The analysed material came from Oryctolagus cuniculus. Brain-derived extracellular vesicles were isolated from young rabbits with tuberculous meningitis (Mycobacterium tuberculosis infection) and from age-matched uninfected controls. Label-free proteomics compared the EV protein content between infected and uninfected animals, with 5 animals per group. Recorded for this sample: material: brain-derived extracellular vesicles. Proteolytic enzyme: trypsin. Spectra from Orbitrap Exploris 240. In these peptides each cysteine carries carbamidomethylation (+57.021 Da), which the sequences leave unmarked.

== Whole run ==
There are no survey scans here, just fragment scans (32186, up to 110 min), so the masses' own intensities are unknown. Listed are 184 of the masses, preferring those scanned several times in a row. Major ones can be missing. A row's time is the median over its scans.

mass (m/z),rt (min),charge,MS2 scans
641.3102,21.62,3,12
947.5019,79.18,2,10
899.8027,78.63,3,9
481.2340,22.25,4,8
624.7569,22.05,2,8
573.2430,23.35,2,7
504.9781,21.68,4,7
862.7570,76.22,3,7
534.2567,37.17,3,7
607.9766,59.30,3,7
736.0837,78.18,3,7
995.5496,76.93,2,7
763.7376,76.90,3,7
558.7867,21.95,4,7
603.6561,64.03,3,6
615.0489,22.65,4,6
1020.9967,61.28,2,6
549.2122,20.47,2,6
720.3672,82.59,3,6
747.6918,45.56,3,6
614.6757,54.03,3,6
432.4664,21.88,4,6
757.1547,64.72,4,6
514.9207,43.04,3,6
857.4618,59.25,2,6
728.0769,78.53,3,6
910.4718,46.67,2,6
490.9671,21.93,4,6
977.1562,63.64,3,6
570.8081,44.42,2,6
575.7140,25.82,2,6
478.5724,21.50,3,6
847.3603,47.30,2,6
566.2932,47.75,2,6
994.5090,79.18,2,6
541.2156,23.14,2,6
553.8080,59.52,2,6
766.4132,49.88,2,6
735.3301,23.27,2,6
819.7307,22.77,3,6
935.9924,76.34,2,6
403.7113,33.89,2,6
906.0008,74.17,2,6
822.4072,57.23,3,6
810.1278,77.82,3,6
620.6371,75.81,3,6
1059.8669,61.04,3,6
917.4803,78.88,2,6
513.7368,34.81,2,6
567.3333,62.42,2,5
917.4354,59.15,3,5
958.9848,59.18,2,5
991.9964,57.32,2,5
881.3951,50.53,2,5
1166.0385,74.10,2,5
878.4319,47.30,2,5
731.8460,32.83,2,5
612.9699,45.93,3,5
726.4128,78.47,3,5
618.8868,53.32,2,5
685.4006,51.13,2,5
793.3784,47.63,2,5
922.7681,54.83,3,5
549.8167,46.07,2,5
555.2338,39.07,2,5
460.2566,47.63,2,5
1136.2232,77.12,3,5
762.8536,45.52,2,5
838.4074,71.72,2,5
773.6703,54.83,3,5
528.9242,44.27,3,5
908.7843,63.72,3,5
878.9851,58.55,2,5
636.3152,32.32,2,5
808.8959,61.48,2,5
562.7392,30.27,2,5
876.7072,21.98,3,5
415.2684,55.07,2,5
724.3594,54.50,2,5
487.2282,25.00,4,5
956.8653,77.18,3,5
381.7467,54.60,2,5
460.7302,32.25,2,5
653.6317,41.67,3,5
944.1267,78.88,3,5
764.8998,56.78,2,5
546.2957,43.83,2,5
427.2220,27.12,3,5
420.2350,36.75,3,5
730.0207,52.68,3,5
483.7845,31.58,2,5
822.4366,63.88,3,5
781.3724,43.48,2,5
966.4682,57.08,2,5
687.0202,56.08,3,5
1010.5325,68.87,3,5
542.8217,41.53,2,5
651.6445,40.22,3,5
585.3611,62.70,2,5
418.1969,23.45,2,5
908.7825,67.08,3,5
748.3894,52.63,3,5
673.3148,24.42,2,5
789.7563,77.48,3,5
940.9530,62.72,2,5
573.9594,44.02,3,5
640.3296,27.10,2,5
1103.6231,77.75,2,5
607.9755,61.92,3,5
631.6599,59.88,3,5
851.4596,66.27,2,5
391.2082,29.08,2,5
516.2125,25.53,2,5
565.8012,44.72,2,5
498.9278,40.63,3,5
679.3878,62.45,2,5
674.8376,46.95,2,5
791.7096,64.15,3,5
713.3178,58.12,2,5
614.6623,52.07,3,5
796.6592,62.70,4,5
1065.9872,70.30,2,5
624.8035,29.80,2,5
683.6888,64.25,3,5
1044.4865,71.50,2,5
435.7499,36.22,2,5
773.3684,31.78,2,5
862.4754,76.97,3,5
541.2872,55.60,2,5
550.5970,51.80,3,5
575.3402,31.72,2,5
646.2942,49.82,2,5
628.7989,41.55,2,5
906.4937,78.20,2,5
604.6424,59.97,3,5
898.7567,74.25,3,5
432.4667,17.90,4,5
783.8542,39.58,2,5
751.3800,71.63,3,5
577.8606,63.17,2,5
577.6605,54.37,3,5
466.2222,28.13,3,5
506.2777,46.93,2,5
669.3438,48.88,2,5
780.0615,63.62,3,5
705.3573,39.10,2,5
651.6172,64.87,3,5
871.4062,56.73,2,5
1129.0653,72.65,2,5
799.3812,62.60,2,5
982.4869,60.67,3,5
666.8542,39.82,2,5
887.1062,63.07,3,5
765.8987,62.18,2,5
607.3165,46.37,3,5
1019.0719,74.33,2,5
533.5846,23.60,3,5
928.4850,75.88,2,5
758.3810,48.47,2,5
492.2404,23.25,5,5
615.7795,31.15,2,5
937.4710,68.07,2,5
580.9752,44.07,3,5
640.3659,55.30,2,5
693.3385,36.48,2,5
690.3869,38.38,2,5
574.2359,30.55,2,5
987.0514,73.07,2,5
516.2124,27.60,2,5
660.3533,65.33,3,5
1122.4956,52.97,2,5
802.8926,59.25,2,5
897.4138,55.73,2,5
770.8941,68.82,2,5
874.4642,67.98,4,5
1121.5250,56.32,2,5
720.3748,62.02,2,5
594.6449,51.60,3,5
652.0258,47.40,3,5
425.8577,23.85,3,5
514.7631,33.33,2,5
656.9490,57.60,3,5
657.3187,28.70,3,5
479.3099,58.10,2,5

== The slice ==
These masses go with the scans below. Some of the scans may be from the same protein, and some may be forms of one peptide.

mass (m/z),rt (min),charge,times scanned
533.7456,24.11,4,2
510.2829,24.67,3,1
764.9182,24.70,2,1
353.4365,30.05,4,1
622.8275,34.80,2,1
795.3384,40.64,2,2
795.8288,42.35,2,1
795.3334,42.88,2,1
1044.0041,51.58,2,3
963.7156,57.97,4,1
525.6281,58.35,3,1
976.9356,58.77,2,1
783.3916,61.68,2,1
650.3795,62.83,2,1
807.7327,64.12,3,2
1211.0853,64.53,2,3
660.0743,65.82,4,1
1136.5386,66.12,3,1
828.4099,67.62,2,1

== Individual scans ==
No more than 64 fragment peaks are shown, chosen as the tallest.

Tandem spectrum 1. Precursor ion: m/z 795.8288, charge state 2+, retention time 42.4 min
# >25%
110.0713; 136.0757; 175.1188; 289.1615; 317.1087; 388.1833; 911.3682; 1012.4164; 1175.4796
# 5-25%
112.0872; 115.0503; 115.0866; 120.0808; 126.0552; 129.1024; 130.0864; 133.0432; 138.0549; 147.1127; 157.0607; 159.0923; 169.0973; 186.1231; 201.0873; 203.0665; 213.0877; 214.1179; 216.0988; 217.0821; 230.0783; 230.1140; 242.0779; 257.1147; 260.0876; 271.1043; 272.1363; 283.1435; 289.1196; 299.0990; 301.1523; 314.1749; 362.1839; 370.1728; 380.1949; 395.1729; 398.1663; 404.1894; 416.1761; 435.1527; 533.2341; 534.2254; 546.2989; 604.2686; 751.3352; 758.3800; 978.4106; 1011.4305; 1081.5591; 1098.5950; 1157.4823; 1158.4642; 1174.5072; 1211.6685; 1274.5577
Peaks accounted for:
* 112.0872 = Imm-R-17
* 115.0503 = internal-GG
* 120.0808 = Imm-F
* 133.0432 = Imm-C(cam)
* 136.0757 = Imm-Y
* 175.1188 = y1
* 201.0873 = internal-AE
* 203.0665 = b2
* 214.1179 = internal-GGV
* 230.0783 = internal-N[+0.9840]N
* 242.0779 = b3-18
* 260.0876 = b3
* 272.1363 = y2-17
* 289.1615 = y2
* 299.0990 = b4-18
* 317.1087 = b4
* 388.1833 = a5
* 398.1663 = b5-18
* 404.1894 = y3
* 416.1761 = b5
* 533.2341 = y4
* 604.2686 = y5
* 751.3352 = y6
* 911.3682 = y7
* 1012.4164 = y8
* 1175.4796 = y9
* 1274.5577 = y10
Candidates, best first:
1. SDGGVYTCFAEN[+0.9840]NR	0.98
Source protein: Contactin-1 (CNTN1, G1SX46)

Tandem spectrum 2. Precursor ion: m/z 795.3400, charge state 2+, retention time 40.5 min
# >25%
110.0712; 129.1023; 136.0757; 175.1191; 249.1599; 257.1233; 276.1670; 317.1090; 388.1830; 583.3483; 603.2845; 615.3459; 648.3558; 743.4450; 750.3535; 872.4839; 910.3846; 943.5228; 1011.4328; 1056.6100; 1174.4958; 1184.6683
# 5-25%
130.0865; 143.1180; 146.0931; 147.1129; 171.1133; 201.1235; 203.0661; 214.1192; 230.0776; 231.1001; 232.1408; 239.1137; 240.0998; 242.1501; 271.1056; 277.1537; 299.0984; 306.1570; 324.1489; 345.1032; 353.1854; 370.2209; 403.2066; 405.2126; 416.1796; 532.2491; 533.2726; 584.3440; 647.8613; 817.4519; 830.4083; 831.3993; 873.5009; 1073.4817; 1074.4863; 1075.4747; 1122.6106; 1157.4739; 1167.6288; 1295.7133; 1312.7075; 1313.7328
Compared with scan 1, the neutral mass is about 0.98 Da lighter. Recurring here: scan 1's b2, b4, b5 and y1. Moved by the same mass: that scan's y3 to 403.2066, y4 to 532.2491, y5 to 603.2845, y6 to 750.3535, y7 to 910.3846.
Peaks accounted for:
* 136.0757 = Imm-Y
* 175.1191 = y1
* 203.0661 = b2
* 214.1192 = internal-GGV
* 230.0776 = internal-DGG
* 299.0984 = b4-18
* 317.1090 = b4
* 388.1830 = a5
* 403.2066 = y3
* 416.1796 = b5
* 532.2491 = y4
* 603.2845 = y5
* 750.3535 = y6
* 910.3846 = y7
* 1011.4328 = y8
* 1157.4739 = y9-17
* 1174.4958 = y9
Candidates, best first:
1. SDGGVYTCFAENNR	0.99
Source protein: Contactin-1 (CNTN1, G1SX46)
Probably mixed in: YLQQLAEKPLETR/2 at m/z 794.94, with y2 276.1670, b2 277.1537, b3 405.2126, b4 533.2726, y5 615.3459, y6 743.4450, y7 872.4839, y8 943.5228, y9 1056.6100, b10 1184.6683

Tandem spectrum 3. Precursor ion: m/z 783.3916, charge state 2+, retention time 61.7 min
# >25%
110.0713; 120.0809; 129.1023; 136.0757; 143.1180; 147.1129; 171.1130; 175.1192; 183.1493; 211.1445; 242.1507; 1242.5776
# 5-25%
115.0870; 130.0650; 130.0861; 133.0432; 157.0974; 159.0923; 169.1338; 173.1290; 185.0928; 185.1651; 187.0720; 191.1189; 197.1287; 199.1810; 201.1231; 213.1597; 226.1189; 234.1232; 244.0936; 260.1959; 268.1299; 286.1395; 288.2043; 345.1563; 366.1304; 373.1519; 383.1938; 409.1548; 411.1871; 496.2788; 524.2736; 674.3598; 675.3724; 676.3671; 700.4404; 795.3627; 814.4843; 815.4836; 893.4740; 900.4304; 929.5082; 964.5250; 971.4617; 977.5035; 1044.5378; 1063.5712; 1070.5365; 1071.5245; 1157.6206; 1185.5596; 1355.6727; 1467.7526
Peaks accounted for:
* 120.0809 = Imm-F
* 175.1192 = y1
* 234.1232 = a2
* 288.2043 = y2
* 345.1563 = b3-64
* 409.1548 = b3
* 700.4404 = y6
* 814.4843 = y7
* 929.5082 = y8
* 1044.5378 = y9
* 1157.6206 = y10
Candidates, best first:
1. NFM[+15.9949]LDN[+0.9840]NGELLIR	0.80
2. NFM[+15.9949]LDNN[+0.9840]GELLIR	0.10
Too few site-determining ions to place the modification firmly.
Source protein: Contactin-1 (CNTN1, G1SX46)

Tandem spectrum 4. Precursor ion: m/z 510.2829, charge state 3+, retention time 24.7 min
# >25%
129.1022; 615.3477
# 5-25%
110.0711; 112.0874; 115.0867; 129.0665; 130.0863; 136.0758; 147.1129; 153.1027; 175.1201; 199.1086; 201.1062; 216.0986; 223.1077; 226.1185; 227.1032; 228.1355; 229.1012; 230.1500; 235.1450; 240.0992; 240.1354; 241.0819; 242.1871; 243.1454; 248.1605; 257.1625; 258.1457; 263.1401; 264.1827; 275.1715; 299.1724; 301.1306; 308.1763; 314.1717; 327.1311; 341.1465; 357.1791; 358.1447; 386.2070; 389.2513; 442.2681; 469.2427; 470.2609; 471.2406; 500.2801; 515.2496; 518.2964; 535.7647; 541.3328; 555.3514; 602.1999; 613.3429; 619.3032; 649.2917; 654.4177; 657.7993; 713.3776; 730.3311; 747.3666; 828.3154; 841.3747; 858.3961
Peaks accounted for:
* 129.1022 = y1-18
* 130.0863 = y1-17
* 147.1129 = y1
* 242.1871 = b2
* 257.1625 = y2-18
* 258.1457 = y2-17
* 275.1715 = y2
* 314.1717 = internal-EAL
* 386.2070 = y3-18
* 442.2681 = b4
* 515.2496 = y4-17
* 555.3514 = b5
* 619.3032 = y5
* 654.4177 = b6
* 730.3311 = y6-17
* 747.3666 = y6
* 858.3961 = y7-17
Candidates, best first:
1. IKEALVQQSQEQK	0.99
Source protein: Coiled-coil domain containing 91 (CCDC91, U3KPE6)

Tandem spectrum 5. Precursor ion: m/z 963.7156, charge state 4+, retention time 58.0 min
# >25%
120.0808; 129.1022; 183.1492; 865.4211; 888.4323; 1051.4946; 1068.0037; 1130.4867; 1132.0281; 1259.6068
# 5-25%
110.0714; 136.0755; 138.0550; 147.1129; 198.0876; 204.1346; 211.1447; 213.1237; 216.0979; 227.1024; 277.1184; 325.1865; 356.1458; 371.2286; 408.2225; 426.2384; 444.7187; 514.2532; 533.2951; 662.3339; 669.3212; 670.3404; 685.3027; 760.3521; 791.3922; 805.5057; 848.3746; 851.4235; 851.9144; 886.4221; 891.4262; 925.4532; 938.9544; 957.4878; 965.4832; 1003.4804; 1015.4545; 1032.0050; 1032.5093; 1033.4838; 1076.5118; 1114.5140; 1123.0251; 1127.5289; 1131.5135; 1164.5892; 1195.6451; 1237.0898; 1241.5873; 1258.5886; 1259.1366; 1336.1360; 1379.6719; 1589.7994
Peaks accounted for:
* 110.0714 = Imm-H
* 120.0808 = Imm-F
* 129.1022 = y1-18
* 136.0755 = Imm-Y
* 147.1129 = y1
* 183.1492 = internal-PI-28
* 198.0876 = internal-NT-18
* 204.1346 = y2
* 211.1447 = internal-PI
* 216.0979 = internal-NT
* 227.1024 = internal-PE
* 277.1184 = internal-FE
* 325.1865 = internal-PIN
* 356.1458 = internal-PEE
* 426.2384 = internal-PINT
* 444.7187 = y8^2
* 514.2532 = b4
* 533.2951 = y5
* 662.3339 = y6
* 669.3212 = b18^3
* 670.3404 = b6
* 685.3027 = internal-PEESLE
* 760.3521 = b14^2
* 791.3922 = y7
* 865.4211 = b16^2
* 886.4221 = b8
* 888.4323 = y8
* 938.9544 = b17^2
* 1003.4804 = b18^2
* 1015.4545 = b9
* 1032.5093 = y27^3
* 1033.4838 = y9-18
* 1051.4946 = y9
* 1068.0037 = b19^2
* 1123.0251 = b20-18^2
* 1130.4867 = b10
* 1132.0281 = b20^2
* 1164.5892 = y10
* 1237.0898 = b22^2
* 1258.5886 = b11
* 1336.1360 = b24-17^2
* 1379.6719 = y12
* 1589.7994 = y14
Candidates, best first:
1. RYGHGVSEEDKGFGPIFEEQPINTIYPEESLEGK	0.99
Source protein: Contactin-1 (CNTN1, G1SX46)

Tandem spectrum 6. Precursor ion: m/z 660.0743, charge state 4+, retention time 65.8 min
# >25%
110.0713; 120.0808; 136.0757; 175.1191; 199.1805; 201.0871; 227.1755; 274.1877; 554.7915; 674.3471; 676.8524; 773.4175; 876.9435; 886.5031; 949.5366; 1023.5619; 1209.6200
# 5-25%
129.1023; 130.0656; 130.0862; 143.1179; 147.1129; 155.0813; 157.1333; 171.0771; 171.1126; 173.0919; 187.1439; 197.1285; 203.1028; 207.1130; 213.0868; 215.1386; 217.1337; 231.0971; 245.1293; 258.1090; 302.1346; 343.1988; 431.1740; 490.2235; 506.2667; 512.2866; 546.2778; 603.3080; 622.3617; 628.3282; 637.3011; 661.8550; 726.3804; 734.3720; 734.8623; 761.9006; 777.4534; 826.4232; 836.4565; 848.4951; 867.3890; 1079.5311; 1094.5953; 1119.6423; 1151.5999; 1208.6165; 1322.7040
Peaks accounted for:
* 120.0808 = Imm-F
* 136.0757 = Imm-Y
* 171.0771 = b2-18
* 175.1191 = y1
* 274.1877 = y2
* 302.1346 = internal-TEA
* 490.2235 = b5
* 506.2667 = y8^2
* 546.2778 = y9-17^2
* 554.7915 = y9^2
* 603.3080 = b6
* 628.3282 = y10^2
* 676.8524 = y11^2
* 734.3720 = y12^2
* 1151.5999 = y20-18^2
Candidates, best first:
1. STEATLSFGYLDPFPPEERPEVR	0.90
Source protein: Contactin-1 (CNTN1, G1SX46)
Probably mixed in: ILTEAEIDAHLVALAERD/3 at m/z 660.35, with b2 227.1755, y6 674.3471, y7 773.4175, y8 886.5031, y9 1023.5619, y10 1094.5953, y11 1209.6200, y12 1322.7040

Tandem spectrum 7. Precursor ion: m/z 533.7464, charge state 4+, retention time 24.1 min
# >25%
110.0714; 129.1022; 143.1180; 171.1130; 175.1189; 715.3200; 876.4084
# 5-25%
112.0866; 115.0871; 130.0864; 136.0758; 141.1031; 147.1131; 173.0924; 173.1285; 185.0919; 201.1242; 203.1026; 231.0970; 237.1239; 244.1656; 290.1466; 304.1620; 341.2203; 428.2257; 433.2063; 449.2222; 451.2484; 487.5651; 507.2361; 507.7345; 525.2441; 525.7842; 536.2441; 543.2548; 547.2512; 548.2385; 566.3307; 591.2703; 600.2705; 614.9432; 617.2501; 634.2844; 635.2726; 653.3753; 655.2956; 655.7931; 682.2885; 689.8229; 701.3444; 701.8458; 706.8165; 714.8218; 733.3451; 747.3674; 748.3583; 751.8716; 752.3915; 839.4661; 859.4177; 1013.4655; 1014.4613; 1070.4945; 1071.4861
Peaks accounted for:
* 112.0866 = Imm-R-17
* 175.1189 = y1
* 290.1466 = y2
* 428.2257 = b4
* 449.2222 = y11^3
* 487.5651 = y12^3
* 525.2441 = b5-18
* 543.2548 = b5
* 614.9432 = b16^3
* 617.2501 = y5
Candidates, best first:
1. RVGDDEDRESSLRPDDDR	0.90
Source protein: Eukaryotic translation initiation factor 3 subunit A (EIF3A, G1SMZ5)
Probably mixed in: AVTEQGHELSNEER/3 at m/z 533.58, with b2 171.1130, y2 304.1620, y3 433.2063, y4 547.2512, y5 634.2844, y6 747.3674, y7 876.4084, y8 1013.4655, y9 1070.4945

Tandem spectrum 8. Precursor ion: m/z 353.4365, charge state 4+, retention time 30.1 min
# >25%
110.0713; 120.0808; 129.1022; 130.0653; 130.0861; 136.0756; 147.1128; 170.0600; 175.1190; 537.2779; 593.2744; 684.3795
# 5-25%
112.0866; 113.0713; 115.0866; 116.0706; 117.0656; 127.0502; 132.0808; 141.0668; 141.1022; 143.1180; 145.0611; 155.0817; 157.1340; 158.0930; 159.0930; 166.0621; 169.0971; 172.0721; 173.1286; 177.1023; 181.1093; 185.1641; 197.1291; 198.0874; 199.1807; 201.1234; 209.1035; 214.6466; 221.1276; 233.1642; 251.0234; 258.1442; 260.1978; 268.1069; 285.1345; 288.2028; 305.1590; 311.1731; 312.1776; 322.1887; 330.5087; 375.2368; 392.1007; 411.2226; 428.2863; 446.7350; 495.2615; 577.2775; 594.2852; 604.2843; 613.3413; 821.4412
Peaks accounted for:
* 110.0713 = Imm-H
* 112.0866 = Imm-R-17
* 117.0656 = a2
* 120.0808 = Imm-F
* 127.0502 = b2-18
* 145.0611 = b2
* 158.0930 = y1-17
* 175.1190 = y1
* 312.1776 = y2
* 411.2226 = y7^2
* 613.3413 = y5
* 684.3795 = y6
* 821.4412 = y7
Candidates, best first:
1. SGNALFHASTLHR	0.99
Source protein: Eukaryotic translation initiation factor 3 subunit A (EIF3A, G1SMZ5)

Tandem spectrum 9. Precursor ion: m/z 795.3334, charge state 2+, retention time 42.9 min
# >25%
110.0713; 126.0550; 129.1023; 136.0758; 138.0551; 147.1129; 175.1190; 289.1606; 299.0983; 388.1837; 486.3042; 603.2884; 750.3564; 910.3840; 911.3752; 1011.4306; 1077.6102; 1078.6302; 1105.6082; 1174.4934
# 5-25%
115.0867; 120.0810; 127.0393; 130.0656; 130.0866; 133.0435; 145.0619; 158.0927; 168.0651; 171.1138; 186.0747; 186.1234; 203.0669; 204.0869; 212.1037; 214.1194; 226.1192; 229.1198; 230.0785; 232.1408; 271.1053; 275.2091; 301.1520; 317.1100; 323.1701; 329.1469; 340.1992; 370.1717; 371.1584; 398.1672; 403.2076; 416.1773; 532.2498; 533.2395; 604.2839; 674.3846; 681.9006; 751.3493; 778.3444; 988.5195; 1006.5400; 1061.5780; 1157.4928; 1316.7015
Same precursor as scan 2, but 2 min later. The peaks in common include that scan's y1, y3, y4, y5, y6, y7, y8 and y9.
Peaks accounted for:
* 120.0810 = Imm-F
* 133.0435 = Imm-C(cam)
* 136.0758 = Imm-Y
* 158.0927 = y1-17
* 175.1190 = y1
* 203.0669 = b2
* 214.1194 = internal-GGV
* 230.0785 = internal-DGG
* 289.1606 = y2
* 299.0983 = b4-18
* 317.1100 = b4
* 329.1469 = internal-DGGV
* 388.1837 = a5
* 398.1672 = b5-18
* 403.2076 = y3
* 416.1773 = b5
* 532.2498 = y4
* 603.2884 = y5
* 750.3564 = y6
* 910.3840 = y7
* 1011.4306 = y8
* 1174.4934 = y9
Candidates, best first:
1. SDGGVYTCFAENNR	0.99
Source protein: Contactin-1 (CNTN1, G1SX46)

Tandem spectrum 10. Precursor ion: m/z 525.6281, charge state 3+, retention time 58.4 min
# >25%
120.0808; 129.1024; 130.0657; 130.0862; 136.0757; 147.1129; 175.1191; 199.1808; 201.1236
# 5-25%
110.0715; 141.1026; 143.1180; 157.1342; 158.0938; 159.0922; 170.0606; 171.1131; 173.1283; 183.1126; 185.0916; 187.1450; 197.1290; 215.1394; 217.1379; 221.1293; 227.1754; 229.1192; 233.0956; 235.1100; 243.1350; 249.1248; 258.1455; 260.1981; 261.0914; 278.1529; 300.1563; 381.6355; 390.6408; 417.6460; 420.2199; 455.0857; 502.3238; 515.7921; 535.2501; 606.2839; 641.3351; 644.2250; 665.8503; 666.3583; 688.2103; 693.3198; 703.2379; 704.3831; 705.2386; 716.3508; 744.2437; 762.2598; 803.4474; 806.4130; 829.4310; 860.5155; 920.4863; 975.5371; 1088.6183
Peaks accounted for:
* 129.1024 = y1-18
* 130.0862 = y1-17
* 147.1129 = y1
* 187.1450 = y3^2
* 199.1808 = a2
* 227.1754 = b2
* 260.1981 = y2
* 502.3238 = y4
* 665.8503 = y11-18^2
* 666.3583 = y11-18^2+i
* 860.5155 = y7
* 975.5371 = y8
* 1088.6183 = y9
Candidates, best first:
1. LLEMLDTEKELLK	0.99
Source protein: Coiled-coil domain containing 91 (CCDC91, U3KPE6)

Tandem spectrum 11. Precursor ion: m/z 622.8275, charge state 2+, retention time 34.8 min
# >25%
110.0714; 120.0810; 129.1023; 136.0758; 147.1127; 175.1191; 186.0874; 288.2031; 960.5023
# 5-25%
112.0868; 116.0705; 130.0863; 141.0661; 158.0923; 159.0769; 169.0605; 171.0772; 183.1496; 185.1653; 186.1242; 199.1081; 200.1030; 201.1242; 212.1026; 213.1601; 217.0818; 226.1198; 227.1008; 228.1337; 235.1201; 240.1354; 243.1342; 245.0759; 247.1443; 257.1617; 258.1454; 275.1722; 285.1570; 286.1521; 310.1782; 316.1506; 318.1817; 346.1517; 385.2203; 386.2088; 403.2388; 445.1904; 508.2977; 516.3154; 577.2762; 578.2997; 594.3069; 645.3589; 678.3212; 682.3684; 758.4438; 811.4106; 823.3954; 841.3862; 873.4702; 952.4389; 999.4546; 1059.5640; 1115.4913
Peaks accounted for:
* 129.1023 = y1-18
* 130.0863 = y1-17
* 147.1127 = y1
* 158.0923 = a2
* 169.0605 = b2-17
* 186.0874 = b2
* 257.1617 = a3
* 258.1454 = y2-17
* 275.1722 = y2
* 285.1570 = b3
* 316.1506 = internal-SDI
* 385.2203 = y3-18
* 386.2088 = y3-17
* 516.3154 = y4
* 578.2997 = y10-18^2
* 645.3589 = y5
* 758.4438 = y6
* 873.4702 = y7
* 960.5023 = y8
* 1059.5640 = y9
Candidates, best first:
1. ANVSDIELQQK	0.99
Source protein: Coiled-coil domain containing 91 (CCDC91, U3KPE6)
Probably mixed in: DEGTYTCELR/2 at m/z 622.27, with y1 175.1191, b2 245.0759, y2 288.2031, y4 577.2762, y5 678.3212, y6 841.3862, y8 999.4546

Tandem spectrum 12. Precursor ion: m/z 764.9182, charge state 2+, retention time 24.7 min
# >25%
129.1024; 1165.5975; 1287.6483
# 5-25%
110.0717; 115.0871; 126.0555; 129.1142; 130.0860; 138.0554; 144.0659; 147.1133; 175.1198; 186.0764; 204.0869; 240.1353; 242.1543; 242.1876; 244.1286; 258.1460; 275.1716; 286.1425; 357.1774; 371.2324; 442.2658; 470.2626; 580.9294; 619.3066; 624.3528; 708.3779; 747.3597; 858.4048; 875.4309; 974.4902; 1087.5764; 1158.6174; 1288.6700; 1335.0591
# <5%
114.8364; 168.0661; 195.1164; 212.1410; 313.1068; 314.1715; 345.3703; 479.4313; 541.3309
The same neutral mass as scan 4, in a different charge state and at about the same time. Recurring here: that scan's b2, b4, y1, y2, y5 and y6.
Peaks accounted for:
* 129.1024 = y1-18
* 130.0860 = y1-17
* 147.1133 = y1
* 242.1876 = b2
* 258.1460 = y2-17
* 275.1716 = y2
* 314.1715 = internal-EAL
* 371.2324 = b3
* 442.2658 = b4
* 619.3066 = y5
* 708.3779 = y12^2
* 747.3597 = y6
* 858.4048 = y7-17
* 875.4309 = y7
* 974.4902 = y8
* 1087.5764 = y9
* 1158.6174 = y10
* 1287.6483 = y11
Candidates, best first:
1. IKEALVQQSQEQK	0.99
Source protein: Coiled-coil domain containing 91 (CCDC91, U3KPE6)

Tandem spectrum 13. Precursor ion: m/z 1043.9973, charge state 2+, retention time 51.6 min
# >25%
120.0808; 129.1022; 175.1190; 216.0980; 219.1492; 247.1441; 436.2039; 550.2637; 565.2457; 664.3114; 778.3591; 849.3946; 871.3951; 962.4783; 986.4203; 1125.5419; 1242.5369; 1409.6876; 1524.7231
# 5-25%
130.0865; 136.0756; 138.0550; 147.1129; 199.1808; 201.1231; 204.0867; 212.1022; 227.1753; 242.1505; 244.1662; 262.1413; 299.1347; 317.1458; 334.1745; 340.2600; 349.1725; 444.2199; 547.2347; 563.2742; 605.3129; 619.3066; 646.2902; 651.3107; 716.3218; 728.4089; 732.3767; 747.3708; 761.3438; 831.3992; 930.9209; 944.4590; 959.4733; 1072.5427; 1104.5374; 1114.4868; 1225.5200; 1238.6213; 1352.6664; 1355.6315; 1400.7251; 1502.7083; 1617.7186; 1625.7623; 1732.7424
Peaks accounted for:
* 120.0808 = Imm-F
* 129.1022 = y1-18
* 130.0865 = y1-17
* 136.0756 = Imm-Y
* 147.1129 = y1
* 216.0980 = internal-SQ
* 219.1492 = a2
* 247.1441 = b2
* 262.1413 = y2
* 299.1347 = internal-SQT-18
* 317.1458 = internal-SQT
* 334.1745 = b3
* 349.1725 = y3
* 436.2039 = y4
* 444.2199 = b4-18
* 547.2347 = y5-18
* 563.2742 = b5
* 565.2457 = y5
* 664.3114 = y6
* 778.3591 = y7
* 849.3946 = y8
* 944.4590 = b9-18
* 962.4783 = y9
* 1238.6213 = b11
* 1352.6664 = y12
* 1409.6876 = y13
* 1524.7231 = y14
* 1625.7623 = y15
Candidates, best first:
1. FVSQTN[+0.9840]GNLYIANVESSDK	0.99
Source protein: Contactin-1 (CNTN1, G1SX46)

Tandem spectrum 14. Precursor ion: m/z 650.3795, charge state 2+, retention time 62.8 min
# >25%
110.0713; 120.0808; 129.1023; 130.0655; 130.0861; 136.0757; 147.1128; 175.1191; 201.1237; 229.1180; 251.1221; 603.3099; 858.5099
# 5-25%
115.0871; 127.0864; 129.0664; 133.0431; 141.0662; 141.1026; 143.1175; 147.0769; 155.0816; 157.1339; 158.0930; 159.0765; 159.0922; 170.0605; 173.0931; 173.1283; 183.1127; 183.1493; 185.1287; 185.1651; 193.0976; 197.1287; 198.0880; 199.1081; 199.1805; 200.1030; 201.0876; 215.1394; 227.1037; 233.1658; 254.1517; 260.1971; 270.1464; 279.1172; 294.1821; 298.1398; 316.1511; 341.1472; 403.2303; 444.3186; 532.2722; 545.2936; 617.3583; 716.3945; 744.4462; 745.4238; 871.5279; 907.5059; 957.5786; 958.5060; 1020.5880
Peaks accounted for:
* 129.1023 = y1-18
* 130.0861 = y1-17
* 147.1128 = y1
* 201.1237 = a2
* 229.1180 = b2
* 260.1971 = y2
* 298.1398 = b3-18
* 316.1511 = b3
* 444.3186 = y4
* 871.5279 = y8
Candidates, best first:
1. LDSLAQEVALLK	0.99
Source protein: Uncharacterized protein (A0A5F9CZ06)
Probably mixed in: SSLSSAQADFNQLAELDR/3 at m/z 651.32, with y1 175.1191, y3 403.2303, y4 532.2722, y5 603.3099, y6 716.3945

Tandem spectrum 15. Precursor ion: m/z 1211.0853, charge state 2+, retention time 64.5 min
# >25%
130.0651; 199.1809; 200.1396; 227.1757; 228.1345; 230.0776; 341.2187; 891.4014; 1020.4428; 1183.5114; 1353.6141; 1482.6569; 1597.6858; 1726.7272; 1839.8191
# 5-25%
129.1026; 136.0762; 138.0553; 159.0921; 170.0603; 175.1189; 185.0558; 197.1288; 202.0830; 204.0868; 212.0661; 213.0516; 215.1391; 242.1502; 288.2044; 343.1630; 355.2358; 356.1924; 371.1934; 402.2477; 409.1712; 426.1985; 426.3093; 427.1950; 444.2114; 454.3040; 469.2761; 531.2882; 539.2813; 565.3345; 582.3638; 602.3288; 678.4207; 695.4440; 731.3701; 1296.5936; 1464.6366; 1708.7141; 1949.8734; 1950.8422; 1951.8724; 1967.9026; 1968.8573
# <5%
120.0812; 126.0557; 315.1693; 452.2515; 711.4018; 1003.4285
Peaks accounted for:
* 136.0762 = Imm-Y
* 175.1189 = y1
* 199.1809 = a2
* 200.1396 = internal-IN-28
* 227.1757 = b2
* 228.1345 = internal-IN
* 242.1502 = internal-IQ
* 288.2044 = y2
* 341.2187 = b3
* 355.2358 = internal-IQL
* 356.1924 = internal-NIQ
* 371.1934 = internal-QLE
* 402.2477 = y3
* 426.3093 = a4
* 454.3040 = b4
* 469.2761 = internal-INIQ
* 531.2882 = y4
* 565.3345 = b5-17
* 582.3638 = b5
* 602.3288 = y5
* 678.4207 = b6-17
* 695.4440 = b6
* 731.3701 = y6
* 891.4014 = y7
* 1020.4428 = y8
* 1183.5114 = y9
* 1296.5936 = y10
* 1353.6141 = y11
* 1464.6366 = y12-18
* 1482.6569 = y12
* 1597.6858 = y13
* 1708.7141 = y14-18
* 1726.7272 = y14
* 1839.8191 = y15
* 1949.8734 = y16-18
* 1950.8422 = y16-17
Candidates, best first:
1. IINIQLEDEGLYECEAENIR	0.99
Source protein: Contactin-1 (CNTN1, G1SX46)

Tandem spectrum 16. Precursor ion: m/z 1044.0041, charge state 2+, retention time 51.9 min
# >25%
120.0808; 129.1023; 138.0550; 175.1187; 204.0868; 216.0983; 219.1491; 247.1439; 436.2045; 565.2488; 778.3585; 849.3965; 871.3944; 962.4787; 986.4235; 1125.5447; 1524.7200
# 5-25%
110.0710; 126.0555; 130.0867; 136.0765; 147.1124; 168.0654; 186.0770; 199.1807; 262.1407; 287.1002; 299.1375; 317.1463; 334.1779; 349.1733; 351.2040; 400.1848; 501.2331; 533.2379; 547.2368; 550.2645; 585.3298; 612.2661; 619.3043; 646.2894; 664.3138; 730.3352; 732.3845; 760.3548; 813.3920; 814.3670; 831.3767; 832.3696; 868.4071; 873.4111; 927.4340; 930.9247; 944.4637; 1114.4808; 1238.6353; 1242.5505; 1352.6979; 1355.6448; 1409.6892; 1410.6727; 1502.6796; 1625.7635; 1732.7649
Same precursor as scan 13 and at about the same time. Shared peaks include that scan's y5, y6, y7, y8, y9, y13, y14 and y15.
Peaks accounted for:
* 120.0808 = Imm-F
* 129.1023 = y1-18
* 130.0867 = y1-17
* 136.0765 = Imm-Y
* 147.1124 = y1
* 216.0983 = internal-SQ
* 219.1491 = a2
* 247.1439 = b2
* 262.1407 = y2
* 287.1002 = internal-N[+0.9840]GN
* 299.1375 = internal-SQT-18
* 317.1463 = internal-SQT
* 334.1779 = b3
* 349.1733 = y3
* 400.1848 = internal-N[+0.9840]GNL
* 436.2045 = y4
* 547.2368 = y5-18
* 565.2488 = y5
* 664.3138 = y6
* 760.3548 = y7-18
* 778.3585 = y7
* 813.3920 = y15^2
* 831.3767 = b8-18
* 832.3696 = y8-17
* 849.3965 = y8
* 868.4071 = y16-18^2
* 944.4637 = b9-18
* 962.4787 = y9
* 1125.5447 = y10
* 1238.6353 = y11
* 1409.6892 = y13
* 1524.7200 = y14
* 1625.7635 = y15
Candidates, best first:
1. FVSQTN[+0.9840]GNLYIANVESSDK	0.85
2. FVSQTNGN[+0.9840]LYIANVESSDK	0.10
Too few site-determining ions to place the modification firmly.
Source protein: Contactin-1 (CNTN1, G1SX46)

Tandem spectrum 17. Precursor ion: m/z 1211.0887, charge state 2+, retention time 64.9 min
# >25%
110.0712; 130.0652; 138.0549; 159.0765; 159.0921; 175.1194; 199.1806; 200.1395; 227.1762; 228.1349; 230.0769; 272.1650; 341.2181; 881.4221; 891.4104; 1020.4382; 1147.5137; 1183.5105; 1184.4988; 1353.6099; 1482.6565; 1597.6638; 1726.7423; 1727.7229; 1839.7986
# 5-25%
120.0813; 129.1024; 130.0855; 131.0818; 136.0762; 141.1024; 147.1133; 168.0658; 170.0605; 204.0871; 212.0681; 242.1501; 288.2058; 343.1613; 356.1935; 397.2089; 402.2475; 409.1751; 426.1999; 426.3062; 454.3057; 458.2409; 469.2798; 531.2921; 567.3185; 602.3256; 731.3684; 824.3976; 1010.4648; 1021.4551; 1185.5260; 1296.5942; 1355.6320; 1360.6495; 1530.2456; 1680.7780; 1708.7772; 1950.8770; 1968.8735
Same precursor as scan 15 and at about the same time. The peaks in common include scan 15's y8, y9, y10, y11, y12, y13, y14 and y15.
Peaks accounted for:
* 136.0762 = Imm-Y
* 175.1194 = y1
* 199.1806 = a2
* 227.1762 = b2
* 288.2058 = y2
* 341.2181 = b3
* 356.1935 = internal-NIQ
* 402.2475 = y3
* 426.3062 = a4
* 454.3057 = b4
* 469.2798 = internal-INIQ
* 531.2921 = y4
* 602.3256 = y5
* 731.3684 = y6
* 891.4104 = y7
* 1020.4382 = y8
* 1183.5105 = y9
* 1296.5942 = y10
* 1353.6099 = y11
* 1482.6565 = y12
* 1597.6638 = y13
* 1726.7423 = y14
* 1839.7986 = y15
* 1950.8770 = y16-17
Candidates, best first:
1. IINIQLEDEGLYECEAENIR	0.99
Source protein: Contactin-1 (CNTN1, G1SX46)

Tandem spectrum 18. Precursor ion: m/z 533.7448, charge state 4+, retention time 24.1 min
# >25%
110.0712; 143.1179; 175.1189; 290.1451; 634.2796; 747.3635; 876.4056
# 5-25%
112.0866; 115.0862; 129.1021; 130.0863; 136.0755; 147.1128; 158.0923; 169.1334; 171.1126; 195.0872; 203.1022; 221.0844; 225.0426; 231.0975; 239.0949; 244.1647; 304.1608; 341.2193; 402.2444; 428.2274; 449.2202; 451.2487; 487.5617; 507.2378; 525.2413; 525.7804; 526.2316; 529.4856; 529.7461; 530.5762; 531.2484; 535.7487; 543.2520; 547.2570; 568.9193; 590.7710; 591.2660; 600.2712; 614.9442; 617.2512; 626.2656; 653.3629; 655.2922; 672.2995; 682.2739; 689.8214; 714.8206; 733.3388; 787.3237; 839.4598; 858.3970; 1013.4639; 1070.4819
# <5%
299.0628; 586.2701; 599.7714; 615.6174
The same precursor as scan 7 and at about the same time. The peaks in common include scan 7's b4, b5, b16^3, y1, y2, y5, y11^3 and y12^3.
Peaks accounted for:
* 112.0866 = Imm-R-17
* 158.0923 = y1-17
* 175.1189 = y1
* 290.1451 = y2
* 428.2274 = b4
* 449.2202 = y11^3
* 487.5617 = y12^3
* 525.2413 = b5-18
* 526.2316 = b5-17
* 529.4856 = prec-17^4
* 530.5762 = y13^3
* 543.2520 = b5
* 568.9193 = y14^3
* 586.2701 = y10-18^2
* 614.9442 = b16^3
* 617.2512 = y5
* 626.2656 = y16^3
* 672.2995 = b6
* 787.3237 = b7
Candidates, best first:
1. RVGDDEDRESSLRPDDDR	0.90
Source protein: Eukaryotic translation initiation factor 3 subunit A (EIF3A, G1SMZ5)
Probably mixed in: AVTEQGHELSNEER/3 at m/z 533.58, with b2 171.1126, y2 304.1608, y5 634.2796, y6 747.3635, y7 876.4056, y8 1013.4639, y9 1070.4819

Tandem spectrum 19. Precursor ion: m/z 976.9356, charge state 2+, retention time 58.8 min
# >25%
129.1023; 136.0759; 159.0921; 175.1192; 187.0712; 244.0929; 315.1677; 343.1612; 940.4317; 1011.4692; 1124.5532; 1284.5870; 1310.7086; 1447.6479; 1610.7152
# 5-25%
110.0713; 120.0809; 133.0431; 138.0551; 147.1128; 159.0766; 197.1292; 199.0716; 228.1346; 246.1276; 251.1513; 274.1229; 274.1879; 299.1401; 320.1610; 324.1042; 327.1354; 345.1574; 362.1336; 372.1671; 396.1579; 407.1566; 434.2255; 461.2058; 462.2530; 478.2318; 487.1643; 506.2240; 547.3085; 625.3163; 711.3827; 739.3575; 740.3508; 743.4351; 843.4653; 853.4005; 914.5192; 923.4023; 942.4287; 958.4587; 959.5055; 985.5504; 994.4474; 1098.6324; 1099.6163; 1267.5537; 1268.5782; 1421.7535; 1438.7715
Peaks accounted for:
* 133.0431 = Imm-C(cam)
* 136.0759 = Imm-Y
* 159.0766 = a2
* 175.1192 = y1
* 187.0712 = b2
* 228.1346 = internal-AGV
* 244.0929 = b3
* 246.1276 = internal-CL-28
* 274.1229 = internal-CL
* 274.1879 = y2
* 299.1401 = internal-YY-28
* 315.1677 = a4
* 320.1610 = internal-GVY
* 324.1042 = internal-YC
* 327.1354 = internal-YY
* 343.1612 = b4
* 345.1574 = internal-CLA
* 462.2530 = y4
* 478.2318 = a5
* 487.1643 = internal-YYC
* 506.2240 = b5
* 625.3163 = y5
* 739.3575 = y6
* 853.4005 = y7
* 923.4023 = y8-17
* 940.4317 = y8
* 994.4474 = y9-17
* 1011.4692 = y9
* 1124.5532 = y10
* 1267.5537 = y11-17
* 1284.5870 = y11
* 1447.6479 = y12
* 1610.7152 = y13
Candidates, best first:
1. DAGVYYCLASNNYGMVR	0.99
Source protein: Contactin-1 (CNTN1, G1SX46)

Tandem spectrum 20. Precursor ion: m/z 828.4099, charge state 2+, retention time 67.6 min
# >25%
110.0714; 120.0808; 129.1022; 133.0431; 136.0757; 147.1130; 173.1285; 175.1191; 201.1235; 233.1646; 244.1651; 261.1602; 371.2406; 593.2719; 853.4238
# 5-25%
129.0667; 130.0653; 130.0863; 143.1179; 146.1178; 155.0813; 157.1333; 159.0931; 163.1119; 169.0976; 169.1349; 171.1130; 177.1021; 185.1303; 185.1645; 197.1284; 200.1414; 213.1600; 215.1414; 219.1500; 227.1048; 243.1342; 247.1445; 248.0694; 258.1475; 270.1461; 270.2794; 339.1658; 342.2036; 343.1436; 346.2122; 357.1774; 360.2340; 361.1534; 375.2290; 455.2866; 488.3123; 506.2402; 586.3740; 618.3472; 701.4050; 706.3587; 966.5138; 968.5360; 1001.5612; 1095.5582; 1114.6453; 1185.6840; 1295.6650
Peaks accounted for:
* 120.0808 = Imm-F
* 129.1022 = y1-18
* 130.0863 = y1-17
* 133.0431 = Imm-C(cam)
* 147.1130 = y1
* 173.1285 = a2
* 201.1235 = b2
* 258.1475 = y2-17
* 343.1436 = b3-18
* 346.2122 = y3
* 361.1534 = b3
* 506.2402 = y4
* 593.2719 = y5
* 706.3587 = y6
* 853.4238 = y7
* 966.5138 = y8
* 1095.5582 = y9
* 1295.6650 = y11
Candidates, best first:
1. SLCSLELFLSCAQK	0.99
Source protein: Coiled-coil domain containing 91 (CCDC91, U3KPE6)

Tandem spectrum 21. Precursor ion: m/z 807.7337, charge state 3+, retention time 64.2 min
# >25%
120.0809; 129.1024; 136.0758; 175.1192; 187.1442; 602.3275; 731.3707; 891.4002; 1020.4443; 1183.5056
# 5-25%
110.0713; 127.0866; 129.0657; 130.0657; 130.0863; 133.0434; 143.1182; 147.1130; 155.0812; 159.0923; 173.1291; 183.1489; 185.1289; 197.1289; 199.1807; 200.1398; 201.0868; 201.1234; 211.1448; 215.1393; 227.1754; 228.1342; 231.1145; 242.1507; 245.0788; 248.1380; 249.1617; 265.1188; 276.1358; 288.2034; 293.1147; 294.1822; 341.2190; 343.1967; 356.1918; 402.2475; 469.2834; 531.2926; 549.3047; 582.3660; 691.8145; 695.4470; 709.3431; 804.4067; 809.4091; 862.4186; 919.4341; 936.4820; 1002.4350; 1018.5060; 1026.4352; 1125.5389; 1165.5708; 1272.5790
Same neutral mass as scan 17, in a different charge state. Shared peaks include scan 17's y2, y3, y4, y5, y6, y7, y8 and y9.
Peaks accounted for:
* 133.0434 = Imm-C(cam)
* 136.0758 = Imm-Y
* 175.1192 = y1
* 199.1807 = a2
* 200.1398 = internal-IN-28
* 201.0868 = internal-EA
* 227.1754 = b2
* 228.1342 = internal-IN
* 242.1507 = internal-IQ
* 245.0788 = internal-ED
* 265.1188 = internal-YE-28
* 288.2034 = y2
* 293.1147 = internal-YE
* 341.2190 = b3
* 356.1918 = internal-NIQ
* 402.2475 = y3
* 531.2926 = y4
* 582.3660 = b5
* 602.3275 = y5
* 695.4470 = b6
* 731.3707 = y6
* 891.4002 = y7
* 1002.4350 = y8-18
* 1020.4443 = y8
* 1183.5056 = y9
Candidates, best first:
1. IINIQLEDEGLYECEAENIR	0.90
Source protein: Contactin-1 (CNTN1, G1SX46)

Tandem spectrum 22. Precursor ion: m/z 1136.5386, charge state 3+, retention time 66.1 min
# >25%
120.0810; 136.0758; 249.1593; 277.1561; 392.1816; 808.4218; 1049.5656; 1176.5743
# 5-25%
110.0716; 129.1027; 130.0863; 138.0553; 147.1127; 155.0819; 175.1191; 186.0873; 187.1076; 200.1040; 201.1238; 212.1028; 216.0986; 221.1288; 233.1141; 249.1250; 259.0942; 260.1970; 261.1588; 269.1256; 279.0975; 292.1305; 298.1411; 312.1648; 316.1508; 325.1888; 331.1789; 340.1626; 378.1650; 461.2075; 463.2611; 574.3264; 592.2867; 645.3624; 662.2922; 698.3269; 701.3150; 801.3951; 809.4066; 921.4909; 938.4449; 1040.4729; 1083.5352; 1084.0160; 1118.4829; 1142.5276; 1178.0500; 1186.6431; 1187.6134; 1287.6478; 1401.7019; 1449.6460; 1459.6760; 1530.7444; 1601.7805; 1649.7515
Peaks accounted for:
* 110.0716 = Imm-H
* 120.0810 = Imm-F
* 129.1027 = y1-18
* 130.0863 = y1-17
* 136.0758 = Imm-Y
* 147.1127 = y1
* 186.0873 = internal-NA
* 201.1238 = internal-VT
* 216.0986 = internal-NT
* 221.1288 = internal-TF-28
* 249.1250 = internal-TF
* 249.1593 = a2
* 260.1970 = y2
* 277.1561 = b2
* 279.0975 = internal-YD
* 292.1305 = internal-YQ
* 298.1411 = internal-DVT-18
* 316.1508 = internal-DVT
* 378.1650 = internal-YDV
* 392.1816 = b3
* 574.3264 = y5
* 592.2867 = b5
* 645.3624 = y6
* 801.3951 = y15^2
* 808.4218 = y7
* 921.4909 = y8
* 1049.5656 = y10
* 1083.5352 = y19^2
* 1186.6431 = y11
* 1287.6478 = y12
* 1401.7019 = y13
* 1449.6460 = y26-18^2
* 1530.7444 = y14
* 1601.7805 = y15
Candidates, best first:
1. LYDVTFENAGMYQCIAENTHGAIYANAELK with an M+1 precursor	0.65
2. LYDVTFENAGMYQ[+0.9840]CIAENTHGAIYANAELK	0.20
3. anything else	0.15
A deamidated peptide is hard to tell from a heavier isotope of the unmodified one.
Source protein: Contactin-1 (CNTN1, G1SX46)

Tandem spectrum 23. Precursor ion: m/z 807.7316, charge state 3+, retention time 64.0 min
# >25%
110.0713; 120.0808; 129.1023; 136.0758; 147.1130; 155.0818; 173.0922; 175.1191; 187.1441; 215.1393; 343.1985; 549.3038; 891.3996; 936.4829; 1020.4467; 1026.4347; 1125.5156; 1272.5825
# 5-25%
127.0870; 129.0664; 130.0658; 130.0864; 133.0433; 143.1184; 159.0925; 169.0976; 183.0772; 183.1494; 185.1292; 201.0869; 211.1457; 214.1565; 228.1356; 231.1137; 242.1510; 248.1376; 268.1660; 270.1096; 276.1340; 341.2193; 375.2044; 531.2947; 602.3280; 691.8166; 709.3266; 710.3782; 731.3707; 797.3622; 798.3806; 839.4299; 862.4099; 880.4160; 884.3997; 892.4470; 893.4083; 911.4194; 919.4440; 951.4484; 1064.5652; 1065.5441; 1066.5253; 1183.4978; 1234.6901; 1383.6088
Same precursor as scan 21 and at about the same time. Shared peaks include that scan's b3, y1, y4, y5, y6, y7, y8 and y9.
Peaks accounted for:
* 133.0433 = Imm-C(cam)
* 136.0758 = Imm-Y
* 175.1191 = y1
* 341.2193 = b3
* 531.2947 = y4
* 602.3280 = y5
* 731.3707 = y6
* 891.3996 = y7
* 1020.4467 = y8
* 1183.4978 = y9
Candidates, best first:
1. IINIQLEDEGLYECEAENIR	0.90
Source protein: Contactin-1 (CNTN1, G1SX46)

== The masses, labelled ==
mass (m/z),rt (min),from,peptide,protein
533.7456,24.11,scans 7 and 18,RVGDDEDRESSLRPDDDR,EIF3A
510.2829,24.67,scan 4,IKEALVQQSQEQK,CCDC91
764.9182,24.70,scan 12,IKEALVQQSQEQK,CCDC91
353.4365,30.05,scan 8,SGNALFHASTLHR,EIF3A
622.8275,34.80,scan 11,ANVSDIELQQK,CCDC91
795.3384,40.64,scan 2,SDGGVYTCFAENNR,CNTN1
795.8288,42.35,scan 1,SDGGVYTCFAEN[+0.9840]NR,CNTN1
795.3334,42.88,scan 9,SDGGVYTCFAENNR,CNTN1
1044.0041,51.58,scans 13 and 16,FVSQTN[+0.9840]GNLYIANVESSDK,CNTN1
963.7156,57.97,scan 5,RYGHGVSEEDKGFGPIFEEQPINTIYPEESLEGK,CNTN1
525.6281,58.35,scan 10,LLEMLDTEKELLK,CCDC91
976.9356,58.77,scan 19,DAGVYYCLASNNYGMVR,CNTN1
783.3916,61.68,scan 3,NFM[+15.9949]LDN[+0.9840]NGELLIR (site uncertain),CNTN1
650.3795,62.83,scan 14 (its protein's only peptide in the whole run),LDSLAQEVALLK,Uncharacterized protein (A0A5F9CZ06) (rests on one peptide)
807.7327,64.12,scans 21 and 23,IINIQLEDEGLYECEAENIR,CNTN1
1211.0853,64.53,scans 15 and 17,IINIQLEDEGLYECEAENIR,CNTN1
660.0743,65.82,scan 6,STEATLSFGYLDPFPPEERPEVR,CNTN1
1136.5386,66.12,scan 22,LYDVTFENAGMYQCIAENTHGAIYANAELK with an M+1 precursor (uncertain),CNTN1
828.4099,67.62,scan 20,SLCSLELFLSCAQK,CCDC91

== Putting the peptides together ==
- Scans 1, 2, 3, 5, 6, 9, 13, 15, 16, 17, 19, 21, 22 and 23: 8 peptides of Contactin-1 (CNTN1, G1SX46). These scans cover residues 27-60, 108-147, 188-206, 297-316, 378-407, 477-490 and 559-571 of its 1018 residues.
- Scans 4, 10, 11, 12 and 20: 4 peptides of Coiled-coil domain containing 91 (CCDC91, U3KPE6). These scans cover residues 125-135, 256-268, 271-283 and 412-425 of its 439 residues.
- Scans 7, 8 and 18: 2 peptides of Eukaryotic translation initiation factor 3 subunit A (EIF3A, G1SMZ5). These scans cover residues 286-298 and 939-956 of its 1362 residues.